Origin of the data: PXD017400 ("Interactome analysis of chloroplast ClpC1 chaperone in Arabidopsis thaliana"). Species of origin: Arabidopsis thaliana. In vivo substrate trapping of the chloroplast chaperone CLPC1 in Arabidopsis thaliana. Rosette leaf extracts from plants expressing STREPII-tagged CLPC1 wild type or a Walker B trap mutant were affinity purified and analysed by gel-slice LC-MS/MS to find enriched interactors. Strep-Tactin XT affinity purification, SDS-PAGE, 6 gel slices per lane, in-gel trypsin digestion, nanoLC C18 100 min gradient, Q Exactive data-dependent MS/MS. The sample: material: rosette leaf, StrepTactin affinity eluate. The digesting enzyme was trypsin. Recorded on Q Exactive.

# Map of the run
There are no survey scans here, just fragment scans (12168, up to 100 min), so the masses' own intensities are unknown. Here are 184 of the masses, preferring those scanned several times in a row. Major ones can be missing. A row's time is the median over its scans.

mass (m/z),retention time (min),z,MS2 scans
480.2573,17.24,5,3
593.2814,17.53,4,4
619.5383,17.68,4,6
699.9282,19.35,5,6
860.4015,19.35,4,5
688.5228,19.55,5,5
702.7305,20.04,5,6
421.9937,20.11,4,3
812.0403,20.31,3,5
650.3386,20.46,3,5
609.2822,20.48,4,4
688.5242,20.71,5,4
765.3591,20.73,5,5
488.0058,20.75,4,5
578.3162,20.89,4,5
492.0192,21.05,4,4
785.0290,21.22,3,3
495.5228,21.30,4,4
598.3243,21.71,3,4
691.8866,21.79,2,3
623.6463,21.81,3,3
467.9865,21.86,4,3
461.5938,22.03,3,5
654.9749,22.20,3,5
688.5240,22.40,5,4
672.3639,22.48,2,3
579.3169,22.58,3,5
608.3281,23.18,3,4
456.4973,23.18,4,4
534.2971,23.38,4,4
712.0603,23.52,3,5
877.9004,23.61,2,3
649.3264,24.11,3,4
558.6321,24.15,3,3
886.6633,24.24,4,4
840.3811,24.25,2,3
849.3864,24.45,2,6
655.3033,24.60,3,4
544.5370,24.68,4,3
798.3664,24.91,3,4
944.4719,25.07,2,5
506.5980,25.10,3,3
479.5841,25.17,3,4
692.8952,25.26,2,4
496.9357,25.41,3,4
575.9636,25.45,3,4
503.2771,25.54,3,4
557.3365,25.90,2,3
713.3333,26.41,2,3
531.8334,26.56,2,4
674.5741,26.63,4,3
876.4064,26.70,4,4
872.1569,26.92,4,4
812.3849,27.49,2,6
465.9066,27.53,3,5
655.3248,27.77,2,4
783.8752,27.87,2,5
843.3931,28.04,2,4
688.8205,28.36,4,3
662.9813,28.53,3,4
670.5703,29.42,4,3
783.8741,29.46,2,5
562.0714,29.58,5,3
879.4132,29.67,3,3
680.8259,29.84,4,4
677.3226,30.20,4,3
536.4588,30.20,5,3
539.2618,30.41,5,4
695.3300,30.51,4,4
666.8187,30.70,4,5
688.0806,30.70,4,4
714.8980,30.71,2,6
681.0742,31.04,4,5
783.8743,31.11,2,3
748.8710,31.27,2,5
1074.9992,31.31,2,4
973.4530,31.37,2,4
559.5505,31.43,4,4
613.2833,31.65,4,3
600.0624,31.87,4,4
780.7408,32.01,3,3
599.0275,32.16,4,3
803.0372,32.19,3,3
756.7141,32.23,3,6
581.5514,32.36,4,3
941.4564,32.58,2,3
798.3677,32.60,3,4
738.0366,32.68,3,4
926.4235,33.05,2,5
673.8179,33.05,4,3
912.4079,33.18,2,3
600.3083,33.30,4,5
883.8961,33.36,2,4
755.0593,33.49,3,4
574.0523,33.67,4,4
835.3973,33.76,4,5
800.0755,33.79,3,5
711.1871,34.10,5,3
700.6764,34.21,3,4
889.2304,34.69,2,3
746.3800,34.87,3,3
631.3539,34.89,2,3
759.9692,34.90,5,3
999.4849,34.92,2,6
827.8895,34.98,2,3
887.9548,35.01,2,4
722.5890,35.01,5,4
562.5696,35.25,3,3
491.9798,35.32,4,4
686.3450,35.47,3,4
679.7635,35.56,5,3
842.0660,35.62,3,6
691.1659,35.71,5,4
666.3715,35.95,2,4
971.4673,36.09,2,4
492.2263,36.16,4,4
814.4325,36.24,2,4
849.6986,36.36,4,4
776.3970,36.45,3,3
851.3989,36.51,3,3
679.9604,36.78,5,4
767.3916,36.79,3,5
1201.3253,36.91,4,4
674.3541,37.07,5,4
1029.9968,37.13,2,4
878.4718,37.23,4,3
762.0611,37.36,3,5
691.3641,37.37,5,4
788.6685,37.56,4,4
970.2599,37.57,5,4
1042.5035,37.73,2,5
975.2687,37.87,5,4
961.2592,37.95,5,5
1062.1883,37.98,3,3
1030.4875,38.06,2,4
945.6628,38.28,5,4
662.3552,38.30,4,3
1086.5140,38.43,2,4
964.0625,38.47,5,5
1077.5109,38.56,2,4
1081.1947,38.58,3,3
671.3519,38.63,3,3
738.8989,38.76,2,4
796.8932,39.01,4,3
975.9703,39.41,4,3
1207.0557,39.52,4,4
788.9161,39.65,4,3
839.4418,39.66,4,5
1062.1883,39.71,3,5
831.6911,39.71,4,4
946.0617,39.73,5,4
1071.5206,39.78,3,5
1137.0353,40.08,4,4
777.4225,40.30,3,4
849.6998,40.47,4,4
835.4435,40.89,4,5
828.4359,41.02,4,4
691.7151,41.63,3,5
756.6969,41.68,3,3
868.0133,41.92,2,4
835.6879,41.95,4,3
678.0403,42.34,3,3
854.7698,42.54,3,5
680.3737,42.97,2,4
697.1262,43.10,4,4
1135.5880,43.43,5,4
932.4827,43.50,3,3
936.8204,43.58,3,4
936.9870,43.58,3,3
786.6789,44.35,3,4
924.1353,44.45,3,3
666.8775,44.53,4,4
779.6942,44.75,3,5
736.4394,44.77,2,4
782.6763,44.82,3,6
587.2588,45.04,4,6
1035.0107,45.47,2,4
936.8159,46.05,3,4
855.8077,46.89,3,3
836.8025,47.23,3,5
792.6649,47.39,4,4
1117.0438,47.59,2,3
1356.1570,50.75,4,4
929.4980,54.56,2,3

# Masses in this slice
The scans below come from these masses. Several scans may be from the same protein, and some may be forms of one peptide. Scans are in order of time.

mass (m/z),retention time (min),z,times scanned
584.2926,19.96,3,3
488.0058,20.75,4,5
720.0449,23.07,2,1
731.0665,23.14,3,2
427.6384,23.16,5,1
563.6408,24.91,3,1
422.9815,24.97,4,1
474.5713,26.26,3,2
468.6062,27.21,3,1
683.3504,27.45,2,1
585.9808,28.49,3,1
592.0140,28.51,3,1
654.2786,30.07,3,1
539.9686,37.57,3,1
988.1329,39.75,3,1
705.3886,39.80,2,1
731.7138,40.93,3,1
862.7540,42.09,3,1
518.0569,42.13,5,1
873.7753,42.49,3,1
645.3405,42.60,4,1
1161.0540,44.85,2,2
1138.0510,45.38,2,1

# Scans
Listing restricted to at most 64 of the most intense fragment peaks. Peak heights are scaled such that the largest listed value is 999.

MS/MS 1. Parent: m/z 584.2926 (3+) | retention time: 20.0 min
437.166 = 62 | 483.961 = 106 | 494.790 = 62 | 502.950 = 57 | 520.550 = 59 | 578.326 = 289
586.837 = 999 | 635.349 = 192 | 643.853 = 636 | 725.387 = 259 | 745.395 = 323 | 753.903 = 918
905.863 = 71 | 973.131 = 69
Suggested sequence: DEGYNPSYGARPLRR - 90%
From: Chaperone protein ClpC1, chloroplastic (CLPC1, Q9FI56)
Assignments: y8^2+ (494.790); y10-17^2+ (578.326); y10^2+ (586.837); y11-17^2+ (635.349); y11^2+ (643.853); y12^2+ (725.387); y13-17^2+ (745.395); y13^2+ (753.903)

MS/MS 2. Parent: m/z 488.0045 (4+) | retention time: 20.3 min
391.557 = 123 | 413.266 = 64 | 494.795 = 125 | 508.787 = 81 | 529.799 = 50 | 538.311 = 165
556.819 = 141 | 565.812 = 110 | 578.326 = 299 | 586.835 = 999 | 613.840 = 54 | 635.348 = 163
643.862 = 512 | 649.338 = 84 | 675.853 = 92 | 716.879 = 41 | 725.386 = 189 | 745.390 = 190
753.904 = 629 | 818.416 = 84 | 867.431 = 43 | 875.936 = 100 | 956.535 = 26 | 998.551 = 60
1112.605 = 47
Relative to scan 1, this peptide measures about 198.13 Da heavier. Shared peaks include that scan's y8^2+, y10^2+, y11^2+, y12^2+ and y13^2+.
Suggested sequence: VVDEGYNPSYGARPLRR - 99%
From: Chaperone protein ClpC1, chloroplastic (CLPC1, Q9FI56)
Assignments: y10^3+ (391.557); y7^2+ (413.266); y8^2+ (494.795); y9-17^2+ (529.799); y9^2+ (538.311); y10-17^2+ (578.326); y10^2+ (586.835); y11-17^2+ (635.348); y11^2+ (643.862); y12-17^2+ (716.879); y12^2+ (725.386); y13-17^2+ (745.390); y13^2+ (753.904); y14^2+ (818.416); y15-17^2+ (867.431); y15^2+ (875.936)

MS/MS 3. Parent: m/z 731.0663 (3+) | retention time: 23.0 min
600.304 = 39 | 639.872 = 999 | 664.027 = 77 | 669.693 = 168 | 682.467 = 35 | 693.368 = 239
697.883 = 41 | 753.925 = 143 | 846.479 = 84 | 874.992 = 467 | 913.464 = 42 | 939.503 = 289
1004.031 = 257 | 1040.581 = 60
Suggested sequence: LAEEGK[Carbamidomethyl]LDPVVGRQPQIER - 35%
From: Chaperone protein ClpC1, chloroplastic (CLPC1, Q9FI56) (or a close relative), if the peptide is right
Assignments: y11^2+ (639.872); y17^3+ (669.693); y18^3+ (693.368); y13^2+ (753.925); y14^2+ (846.479); y15^2+ (874.992); b8 (913.464); y16^2+ (939.503); y17^2+ (1004.031)

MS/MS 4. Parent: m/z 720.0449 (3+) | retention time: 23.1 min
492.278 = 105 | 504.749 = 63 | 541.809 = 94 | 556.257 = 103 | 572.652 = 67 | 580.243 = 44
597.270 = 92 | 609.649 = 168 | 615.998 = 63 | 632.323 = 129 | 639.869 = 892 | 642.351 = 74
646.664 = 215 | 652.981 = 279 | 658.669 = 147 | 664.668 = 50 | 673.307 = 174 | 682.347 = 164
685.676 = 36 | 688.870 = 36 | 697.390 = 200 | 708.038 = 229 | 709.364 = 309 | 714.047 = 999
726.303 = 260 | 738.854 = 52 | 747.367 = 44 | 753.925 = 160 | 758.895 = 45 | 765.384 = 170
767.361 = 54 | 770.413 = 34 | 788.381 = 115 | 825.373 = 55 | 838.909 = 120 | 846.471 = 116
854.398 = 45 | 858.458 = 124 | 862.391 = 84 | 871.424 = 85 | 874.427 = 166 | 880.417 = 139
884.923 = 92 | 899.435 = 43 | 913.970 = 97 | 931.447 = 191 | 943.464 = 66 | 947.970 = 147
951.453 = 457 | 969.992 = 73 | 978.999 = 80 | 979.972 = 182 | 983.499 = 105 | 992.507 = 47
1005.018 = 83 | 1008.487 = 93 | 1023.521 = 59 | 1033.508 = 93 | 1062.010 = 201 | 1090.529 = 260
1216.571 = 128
Suggested sequence: LAEEGKLDPVVGRQPQIER plus an aluminium ion in place of three protons (+23.958 Da), site not determined - 90%
From: Chaperone protein ClpC1, chloroplastic (CLPC1, Q9FI56) (or a close relative)
Assignments: y8^2+ (492.278); y9^2+ (541.809); y11^2+ (639.869); y5 (642.351); y17^3+ (658.669); y18^3+ (682.347); y12-17^2+ (688.870); y12^2+ (697.390); prec-18^3+ (714.047); b7-18 (747.367); y13^2+ (753.925); b14^2+ (758.895); b7 (765.384); y6 (770.413); y15^2+ (846.471); b8-18 (862.391); b8 (880.417); y17-17^2+ (978.999); b18-18^2+ (983.499); b18^2+ (992.507)

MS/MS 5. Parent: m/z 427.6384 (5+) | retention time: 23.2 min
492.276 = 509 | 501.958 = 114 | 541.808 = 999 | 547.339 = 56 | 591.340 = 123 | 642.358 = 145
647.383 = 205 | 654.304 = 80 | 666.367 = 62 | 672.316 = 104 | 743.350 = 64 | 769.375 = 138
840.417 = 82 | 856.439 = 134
Relative to scan 4, the neutral mass is about 23.96 Da lighter. The peaks in common include that scan's y5, y8^2+ and y9^2+. Moved by the same mass: that scan's b8 to 856.439.
Suggested sequence: LAEEGKLDPVVGRQPQIER - 90%
From: Chaperone protein ClpC1, chloroplastic (CLPC1, Q9FI56) (or a close relative)
Assignments: y8^2+ (492.276); y9^2+ (541.808); y10^2+ (591.340); y5 (642.358); b8 (856.439)

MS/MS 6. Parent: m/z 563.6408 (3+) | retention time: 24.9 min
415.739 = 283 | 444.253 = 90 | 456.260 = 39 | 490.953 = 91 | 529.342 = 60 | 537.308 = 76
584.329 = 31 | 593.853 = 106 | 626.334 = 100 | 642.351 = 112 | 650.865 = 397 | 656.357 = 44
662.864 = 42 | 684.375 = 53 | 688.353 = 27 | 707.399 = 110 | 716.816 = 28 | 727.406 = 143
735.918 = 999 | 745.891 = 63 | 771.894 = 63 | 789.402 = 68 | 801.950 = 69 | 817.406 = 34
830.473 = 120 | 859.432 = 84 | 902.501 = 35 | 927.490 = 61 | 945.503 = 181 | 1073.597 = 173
Suggested sequence: SMGINLKDARVEVEK - 99%
From: Chaperone protein ClpC1, chloroplastic (CLPC1, Q9FI56)
Assignments: y7^2+ (415.739); int(ARVE) (456.260); y9^2+ (537.308); b11-18^2+ (584.329); y10^2+ (593.853); y11-17^2+ (642.351); y11^2+ (650.865); y12^2+ (707.399); y13-17^2+ (727.406); y13^2+ (735.918); b14^2+ (771.894); y7 (830.473); b8 (859.432); y8-18 (927.490); y8 (945.503); y9 (1073.597)

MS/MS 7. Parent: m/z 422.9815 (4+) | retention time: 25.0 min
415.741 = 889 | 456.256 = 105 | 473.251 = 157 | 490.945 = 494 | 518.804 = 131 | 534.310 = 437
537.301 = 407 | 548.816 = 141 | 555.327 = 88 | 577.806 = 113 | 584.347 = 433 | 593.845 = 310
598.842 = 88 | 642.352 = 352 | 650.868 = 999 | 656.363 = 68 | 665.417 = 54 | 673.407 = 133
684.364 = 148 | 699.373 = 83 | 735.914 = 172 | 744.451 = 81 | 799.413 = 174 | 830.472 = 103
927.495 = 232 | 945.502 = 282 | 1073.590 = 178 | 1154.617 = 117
The same neutral mass as scan 6, in a different charge state and at about the same time. Shared peaks include that scan's y7, y7^2+, y8, y9, y9^2+, y10^2+, y11^2+ and y13^2+.
Suggested sequence: SMGINLKDARVEVEK - 90%
From: Chaperone protein ClpC1, chloroplastic (CLPC1, Q9FI56)
Assignments: y7^2+ (415.741); int(ARVE) (456.256); y8^2+ (473.251); y13^3+ (490.945); y9^2+ (537.301); y10^2+ (593.845); y11-17^2+ (642.352); y11^2+ (650.868); y13^2+ (735.914); y7 (830.472); y8-18 (927.495); y8 (945.502); y9 (1073.590)

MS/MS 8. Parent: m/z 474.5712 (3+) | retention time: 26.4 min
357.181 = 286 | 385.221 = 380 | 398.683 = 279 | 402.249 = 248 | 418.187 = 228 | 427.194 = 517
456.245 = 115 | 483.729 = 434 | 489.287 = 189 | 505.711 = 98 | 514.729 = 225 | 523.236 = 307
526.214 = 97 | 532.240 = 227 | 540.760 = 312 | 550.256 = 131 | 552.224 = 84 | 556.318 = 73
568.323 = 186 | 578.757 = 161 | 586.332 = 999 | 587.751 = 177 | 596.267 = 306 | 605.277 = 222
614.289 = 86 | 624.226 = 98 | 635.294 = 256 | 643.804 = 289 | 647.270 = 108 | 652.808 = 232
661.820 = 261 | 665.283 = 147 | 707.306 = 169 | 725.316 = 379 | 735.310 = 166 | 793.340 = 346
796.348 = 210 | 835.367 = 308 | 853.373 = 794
Suggested sequence: VLENLGADPSNIR + an aluminium ion in place of three protons (+23.958 Da) (site open) - 90%
From: Chaperone protein ClpC1, chloroplastic (CLPC1, Q9FI56) (or a close relative)
Assignments: y3-17 (385.221); y7^2+ (398.683); y3 (402.249); y8-18^2+ (418.187); y8^2+ (427.194); b4 (456.245); y9^2+ (483.729); y4 (489.287); y10-17^2+ (532.240); y10^2+ (540.760); y5-18 (568.323); y5 (586.332); y11-18^2+ (596.267); y11^2+ (605.277); y12-18^2+ (652.808); y12^2+ (661.820); y6-18 (707.306); y6 (725.316); y7 (796.348); y8-18 (835.367); y8 (853.373)

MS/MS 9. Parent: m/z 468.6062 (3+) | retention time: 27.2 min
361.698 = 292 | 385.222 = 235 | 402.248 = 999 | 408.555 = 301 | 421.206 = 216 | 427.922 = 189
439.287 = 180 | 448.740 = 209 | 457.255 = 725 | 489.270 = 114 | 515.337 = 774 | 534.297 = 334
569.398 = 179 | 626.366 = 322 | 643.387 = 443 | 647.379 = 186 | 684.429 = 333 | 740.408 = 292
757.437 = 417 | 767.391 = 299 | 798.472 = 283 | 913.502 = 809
Suggested sequence: YKELINQLNIR - 99%
From: Small ribosomal subunit protein uS15c (rps15, P56805)
Assignments: y3-17 (385.222); y3 (402.248); b3 (421.206); y4 (515.337); b4 (534.297); y5-17 (626.366); y5 (643.387); b5 (647.379); y6-17 (740.408); y6 (757.437)

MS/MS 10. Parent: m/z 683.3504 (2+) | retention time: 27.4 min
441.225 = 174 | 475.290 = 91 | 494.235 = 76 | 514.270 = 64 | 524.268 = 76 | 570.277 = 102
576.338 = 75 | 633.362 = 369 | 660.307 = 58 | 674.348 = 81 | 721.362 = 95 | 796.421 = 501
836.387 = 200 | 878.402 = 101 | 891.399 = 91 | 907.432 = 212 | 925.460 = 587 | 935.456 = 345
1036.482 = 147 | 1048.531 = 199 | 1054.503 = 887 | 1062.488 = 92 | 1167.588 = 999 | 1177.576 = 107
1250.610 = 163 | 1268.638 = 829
Suggested sequence: PTLEEYGTNLTK - 99%
From: Chaperone protein ClpC1, chloroplastic (CLPC1, Q9FI56) (or a close relative)
Assignments: y4 (475.290); b5 (570.277); y5 (576.338); y6 (633.362); prec-18^2+ (674.348); y7 (796.421); b8 (891.399); y8 (925.460); y9-18 (1036.482); y9 (1054.503); y10 (1167.588); y11-18 (1250.610); y11 (1268.638)

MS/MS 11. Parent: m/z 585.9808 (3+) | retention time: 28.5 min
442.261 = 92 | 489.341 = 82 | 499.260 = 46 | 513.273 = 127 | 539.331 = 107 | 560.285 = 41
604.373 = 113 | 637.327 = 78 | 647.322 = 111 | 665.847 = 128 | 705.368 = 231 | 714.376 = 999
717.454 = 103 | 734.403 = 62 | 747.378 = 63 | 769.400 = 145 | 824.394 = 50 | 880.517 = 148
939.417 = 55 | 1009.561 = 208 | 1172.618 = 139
Suggested sequence: LSQPGTYEYLDKITK - 99%
From: Glutamate-1-semialdehyde 2,1-aminomutase 2, chloroplastic (GSA2, Q42522)
Assignments: y4 (489.341); y5 (604.373); y10^2+ (637.327); y11^2+ (665.847); y12-18^2+ (705.368); y12^2+ (714.376); y6 (717.454); b7 (747.378); y13-18^2+ (769.400); y7 (880.517); y8 (1009.561); y9 (1172.618)

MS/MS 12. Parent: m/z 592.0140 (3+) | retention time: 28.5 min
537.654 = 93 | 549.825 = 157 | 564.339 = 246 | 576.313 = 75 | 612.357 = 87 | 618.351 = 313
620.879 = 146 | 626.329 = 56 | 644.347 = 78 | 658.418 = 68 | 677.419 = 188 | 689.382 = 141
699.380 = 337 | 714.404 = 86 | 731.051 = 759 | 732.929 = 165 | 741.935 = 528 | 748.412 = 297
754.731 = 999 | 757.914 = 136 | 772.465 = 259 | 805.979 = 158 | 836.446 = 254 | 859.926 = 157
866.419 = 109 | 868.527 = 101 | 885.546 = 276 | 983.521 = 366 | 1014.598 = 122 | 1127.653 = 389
Compared with scan 9, this peptide measures about 370.22 Da heavier. Moved by the same mass: scan 9's y3 to 772.465 (y6 here), y4 to 885.546 (y7 here), y6 to 1127.653 (y9 here).
Suggested sequence: YKELINQLNIRELK - 99%
From: Small ribosomal subunit protein uS15c (rps15, P56805)
Assignments: y13^3+ (537.654); y9^2+ (564.339); y10-17^2+ (612.357); y10^2+ (620.879); y5 (658.418); y11^2+ (677.419); y12-18^2+ (732.929); y12^2+ (741.935); b12^2+ (757.914); y6 (772.465); y13^2+ (805.979); y7-17 (868.527); y7 (885.546); y9 (1127.653)

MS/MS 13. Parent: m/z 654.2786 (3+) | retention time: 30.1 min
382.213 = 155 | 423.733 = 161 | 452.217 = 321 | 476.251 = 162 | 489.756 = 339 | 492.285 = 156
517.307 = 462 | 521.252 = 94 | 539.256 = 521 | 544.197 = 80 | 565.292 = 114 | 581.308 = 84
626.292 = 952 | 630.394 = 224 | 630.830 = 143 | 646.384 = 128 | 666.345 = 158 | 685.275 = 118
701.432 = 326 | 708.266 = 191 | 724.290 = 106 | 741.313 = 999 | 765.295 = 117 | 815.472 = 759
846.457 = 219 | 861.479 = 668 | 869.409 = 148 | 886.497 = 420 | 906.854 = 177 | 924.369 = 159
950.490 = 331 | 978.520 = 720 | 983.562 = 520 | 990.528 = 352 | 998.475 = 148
Suggested sequence: IGFDLDYDEKDSSYNR plus an aluminium ion in place of three protons (+23.958 Da), site not determined - 90%
From: Chaperone protein ClpC1, chloroplastic (CLPC1, Q9FI56)
Assignments: y4 (539.256); y5 (626.292); b6 (685.275); y11^2+ (708.266); y6-17 (724.290); y6 (741.313); y7 (869.409); y15^2+ (924.369)

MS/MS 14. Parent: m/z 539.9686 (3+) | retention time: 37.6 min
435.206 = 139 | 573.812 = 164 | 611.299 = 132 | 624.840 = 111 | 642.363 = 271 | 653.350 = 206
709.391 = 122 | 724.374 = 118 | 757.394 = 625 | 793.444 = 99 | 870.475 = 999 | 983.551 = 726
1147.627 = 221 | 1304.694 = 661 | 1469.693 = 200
Suggested sequence: LSIGTYLLDGKYFK - 99%
From: Protein CHLORORESPIRATORY REDUCTION 42, chloroplastic (CRR42, F4K6X0)
Assignments: y9^2+ (573.812); y5 (642.363); y12^2+ (709.391); y6 (757.394); y7 (870.475); y8 (983.551); y11 (1304.694)

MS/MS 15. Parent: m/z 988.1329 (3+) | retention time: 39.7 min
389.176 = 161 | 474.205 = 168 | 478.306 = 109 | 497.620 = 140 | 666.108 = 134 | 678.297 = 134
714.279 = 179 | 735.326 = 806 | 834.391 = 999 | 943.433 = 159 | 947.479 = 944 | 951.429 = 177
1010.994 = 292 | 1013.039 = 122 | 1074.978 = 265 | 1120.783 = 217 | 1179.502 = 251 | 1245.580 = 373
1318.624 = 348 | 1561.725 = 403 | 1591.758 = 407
Suggested sequence: NPDFLEQVSSHFGQSDNIIVGC[Carbamidomethyl]QSGGR[Methyl] - 35%
From: Thiosulfate sulfurtransferase 16, chloroplastic (STR16, Q39129), if the peptide is right
Assignments: b4 (474.205); y6 (678.297); y7 (735.326); y8 (834.391); y9 (947.479); y24^2+ (1318.624); y15 (1561.725)

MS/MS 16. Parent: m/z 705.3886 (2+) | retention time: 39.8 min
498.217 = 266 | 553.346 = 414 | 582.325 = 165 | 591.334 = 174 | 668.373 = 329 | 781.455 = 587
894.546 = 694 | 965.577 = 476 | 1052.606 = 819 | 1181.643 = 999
Suggested sequence: DIESALLDHLGVK - 99%
From: NADH dehydrogenase [ubiquinone] flavoprotein 2, mitochondrial (At4g02580, O22769)
Assignments: b5-18 (498.217); y5 (553.346); y11-18^2+ (582.325); y11^2+ (591.334); y6 (668.373); y7 (781.455); y8 (894.546); y9 (965.577); y10 (1052.606); y11 (1181.643)

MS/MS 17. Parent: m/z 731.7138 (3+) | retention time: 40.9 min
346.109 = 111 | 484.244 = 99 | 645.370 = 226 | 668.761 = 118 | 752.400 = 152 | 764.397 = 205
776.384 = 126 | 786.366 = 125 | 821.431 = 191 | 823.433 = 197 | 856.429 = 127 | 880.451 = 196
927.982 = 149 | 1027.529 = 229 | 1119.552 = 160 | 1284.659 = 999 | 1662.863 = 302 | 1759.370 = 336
Suggested sequence: ATTDLLHAGFTGVKDIVGGYSA - 90%
From: Thiosulfate sulfurtransferase 16, chloroplastic (STR16, Q39129)
Assignments: b5-18 (484.244); b7 (752.400); b15^2+ (764.397); b8 (823.433); b9 (880.451); b10 (1027.529); b13 (1284.659)

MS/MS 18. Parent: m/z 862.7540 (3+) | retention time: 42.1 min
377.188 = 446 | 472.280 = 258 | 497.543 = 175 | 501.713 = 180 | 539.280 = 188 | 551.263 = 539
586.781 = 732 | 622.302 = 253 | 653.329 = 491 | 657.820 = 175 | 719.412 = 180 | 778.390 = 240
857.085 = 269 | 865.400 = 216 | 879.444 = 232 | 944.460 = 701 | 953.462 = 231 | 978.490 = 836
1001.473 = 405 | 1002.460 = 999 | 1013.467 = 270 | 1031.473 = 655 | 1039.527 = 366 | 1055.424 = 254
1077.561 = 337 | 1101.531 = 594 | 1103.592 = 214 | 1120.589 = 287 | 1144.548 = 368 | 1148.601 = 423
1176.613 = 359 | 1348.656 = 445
Suggested sequence: LRYTDESLVAAAQLSYQYISDR + an aluminium ion in place of three protons (+23.958 Da) (site open) - 40%
From: Chaperone protein ClpC1, chloroplastic (CLPC1, Q9FI56), if the peptide is right
Assignments: b9^2+ (551.263); b10^2+ (586.781); b11^2+ (622.302); y5 (653.329); b12^2+ (657.820); b14^2+ (778.390); prec-17^3+ (857.085); y7 (944.460); b8 (1002.460); y8-18 (1013.467); y8 (1031.473); b9 (1101.531)

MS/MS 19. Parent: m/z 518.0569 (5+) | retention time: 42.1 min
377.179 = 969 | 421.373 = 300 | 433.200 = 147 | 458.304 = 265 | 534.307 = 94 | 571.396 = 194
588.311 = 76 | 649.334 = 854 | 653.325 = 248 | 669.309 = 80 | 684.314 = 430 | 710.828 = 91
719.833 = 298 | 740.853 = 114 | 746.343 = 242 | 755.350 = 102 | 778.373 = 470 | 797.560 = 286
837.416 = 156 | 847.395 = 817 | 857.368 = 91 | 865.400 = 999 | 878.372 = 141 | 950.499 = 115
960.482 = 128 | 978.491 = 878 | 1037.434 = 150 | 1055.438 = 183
Suggested sequence: no confident match

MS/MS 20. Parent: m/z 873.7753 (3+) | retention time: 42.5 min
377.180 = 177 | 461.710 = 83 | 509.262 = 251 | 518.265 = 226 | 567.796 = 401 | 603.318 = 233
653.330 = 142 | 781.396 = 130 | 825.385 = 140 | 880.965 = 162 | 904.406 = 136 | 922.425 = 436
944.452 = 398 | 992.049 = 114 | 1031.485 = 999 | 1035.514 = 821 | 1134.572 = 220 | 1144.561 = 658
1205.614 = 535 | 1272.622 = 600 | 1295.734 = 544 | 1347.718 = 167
Suggested sequence: [Carbamidomethyl]-LRYTDESLVAAAQLSYQYISDR - 50% / LRYTDE[Carbamidomethyl]SLVAAAQLSYQYISDR - 10% / LRYTD[Carbamidomethyl]ESLVAAAQLSYQYISDR - 10%
Positional isomers that this scan does not fully resolve.
From: Chaperone protein ClpC1, chloroplastic (CLPC1, Q9FI56), if the peptide is right
Assignments, assuming the first: y3 (377.180); b7^2+ (461.710); b8-18^2+ (509.262); b8^2+ (518.265); b9^2+ (567.796); b10^2+ (603.318); y5 (653.330); y6 (781.396); b7-18 (904.406); b7 (922.425); y7 (944.452); y8 (1031.485); b8 (1035.514); b9 (1134.572); y9 (1144.561); b10 (1205.614); y10 (1272.622); b12 (1347.718)

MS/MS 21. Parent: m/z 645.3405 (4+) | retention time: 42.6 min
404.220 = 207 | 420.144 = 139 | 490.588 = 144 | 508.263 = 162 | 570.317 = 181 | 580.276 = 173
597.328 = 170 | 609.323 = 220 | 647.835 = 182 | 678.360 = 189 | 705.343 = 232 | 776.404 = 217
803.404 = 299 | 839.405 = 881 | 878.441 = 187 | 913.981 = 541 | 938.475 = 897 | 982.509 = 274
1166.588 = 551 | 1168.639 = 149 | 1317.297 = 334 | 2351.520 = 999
Suggested sequence: ATTDLLHAGFTGVKDIVGGYSAWAK - 90%
From: Thiosulfate sulfurtransferase 16, chloroplastic (STR16, Q39129)
Assignments: b6-18 (597.328); y12^2+ (647.835); y15^2+ (776.404); y8 (839.405); y17^2+ (878.441); y18^2+ (913.981); y9 (938.475); y19^2+ (982.509); y11 (1166.588)

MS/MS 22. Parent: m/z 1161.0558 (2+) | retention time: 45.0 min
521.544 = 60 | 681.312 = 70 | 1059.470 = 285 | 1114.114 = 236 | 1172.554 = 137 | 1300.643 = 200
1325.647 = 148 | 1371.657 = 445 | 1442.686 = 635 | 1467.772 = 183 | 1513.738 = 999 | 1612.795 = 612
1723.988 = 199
Suggested sequence: YTDESLVAAAQLSYQYIS[Formyl]DR - 35%
From: Chaperone protein ClpC1, chloroplastic (CLPC1, Q9FI56), if the peptide is right
Assignments: y5 (681.312); y8 (1059.470); y9 (1172.554); y11 (1371.657); y12 (1442.686); y13 (1513.738); y14 (1612.795)

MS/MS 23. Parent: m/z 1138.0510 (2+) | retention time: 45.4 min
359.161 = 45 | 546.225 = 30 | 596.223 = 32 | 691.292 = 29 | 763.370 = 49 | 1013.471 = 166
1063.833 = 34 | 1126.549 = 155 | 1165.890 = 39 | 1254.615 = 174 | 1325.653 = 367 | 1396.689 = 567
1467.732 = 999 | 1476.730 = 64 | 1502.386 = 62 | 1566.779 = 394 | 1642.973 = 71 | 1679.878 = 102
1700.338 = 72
Suggested sequence: YTDESLVAAAQLSYQYISD[Dehydrated]R - 70% / YTDESLVAAAQLSYQYIS[Dehydrated]DR - 20%
Positional isomers that this scan does not fully resolve.
From: Chaperone protein ClpC1, chloroplastic (CLPC1, Q9FI56)
Assignments, assuming the first: y3 (359.161); b5 (596.223); b6-18 (691.292); y6 (763.370); y8 (1013.471); y9 (1126.549); y10 (1254.615); y11 (1325.653); y12 (1396.689); y13 (1467.732); y14 (1566.779); y15 (1679.878)

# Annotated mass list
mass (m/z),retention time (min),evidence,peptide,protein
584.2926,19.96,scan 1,DEGYNPSYGARPLRR,CLPC1
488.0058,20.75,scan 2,VVDEGYNPSYGARPLRR,CLPC1
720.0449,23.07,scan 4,"LAEEGKLDPVVGRQPQIER and an aluminium ion in place of three protons (+23.958 Da), position not fixed by the fragments",CLPC1 (or a close relative)
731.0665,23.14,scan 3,LAEEGK[Carbamidomethyl]LDPVVGRQPQIER (only a guess),"CLPC1 (or a close relative), if the peptide is right"
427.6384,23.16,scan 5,LAEEGKLDPVVGRQPQIER,CLPC1 (or a close relative)
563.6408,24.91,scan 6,SMGINLKDARVEVEK,CLPC1
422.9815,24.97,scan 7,SMGINLKDARVEVEK,CLPC1
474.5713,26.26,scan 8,"VLENLGADPSNIR, carrying an aluminium ion in place of three protons (+23.958 Da) at an undetermined site",CLPC1 (or a close relative)
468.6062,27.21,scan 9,YKELINQLNIR,rps15
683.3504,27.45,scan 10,PTLEEYGTNLTK,CLPC1 (or a close relative)
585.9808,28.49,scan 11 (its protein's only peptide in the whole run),LSQPGTYEYLDKITK,GSA2 (rests on one peptide)
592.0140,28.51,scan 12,YKELINQLNIRELK,rps15
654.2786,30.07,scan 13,"IGFDLDYDEKDSSYNR and an aluminium ion in place of three protons (+23.958 Da), position not fixed by the fragments",CLPC1
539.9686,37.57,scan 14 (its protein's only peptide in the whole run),LSIGTYLLDGKYFK,CRR42 (rests on one peptide)
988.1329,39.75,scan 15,NPDFLEQVSSHFGQSDNIIVGC[Carbamidomethyl]QSGGR[Methyl] (only a guess),"STR16, if the peptide is right"
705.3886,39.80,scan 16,DIESALLDHLGVK,At4g02580
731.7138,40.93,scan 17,ATTDLLHAGFTGVKDIVGGYSA,STR16
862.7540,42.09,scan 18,LRYTDESLVAAAQLSYQYISDR + an aluminium ion in place of three protons (+23.958 Da) (site open) (only a guess),"CLPC1, if the peptide is right"
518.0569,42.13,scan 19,unknown,-
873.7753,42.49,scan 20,[Carbamidomethyl]-LRYTDESLVAAAQLSYQYISDR (only a guess),"CLPC1, if the peptide is right"
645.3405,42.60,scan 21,ATTDLLHAGFTGVKDIVGGYSAWAK,STR16
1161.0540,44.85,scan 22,YTDESLVAAAQLSYQYIS[Formyl]DR (only a guess),"CLPC1, if the peptide is right"
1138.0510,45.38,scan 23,YTDESLVAAAQLSYQYISD[Dehydrated]R (site uncertain),CLPC1

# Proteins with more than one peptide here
- Scans 1, 2, 4, 5, 6, 7, 8, 10, 13 and 23: 8 peptides of Chaperone protein ClpC1, chloroplastic (CLPC1, Q9FI56). These scans cover residues 144-158, 216-228, 255-285, 460-479, 772-787 and 854-870 of its 929 residues. 3 of the peptides could also come from a close relative. Scans 3, 18, 20 and 22 may belong here too.
- Scans 9 and 12: 2 peptides of Small ribosomal subunit protein uS15c (rps15, P56805). These scans cover residues 73-86 of its 88 residues.
- Scans 17 and 21: 2 peptides of Thiosulfate sulfurtransferase 16, chloroplastic (STR16, Q39129). These scans cover residues 89-113 of its 120 residues. Scan 15 may belong here too.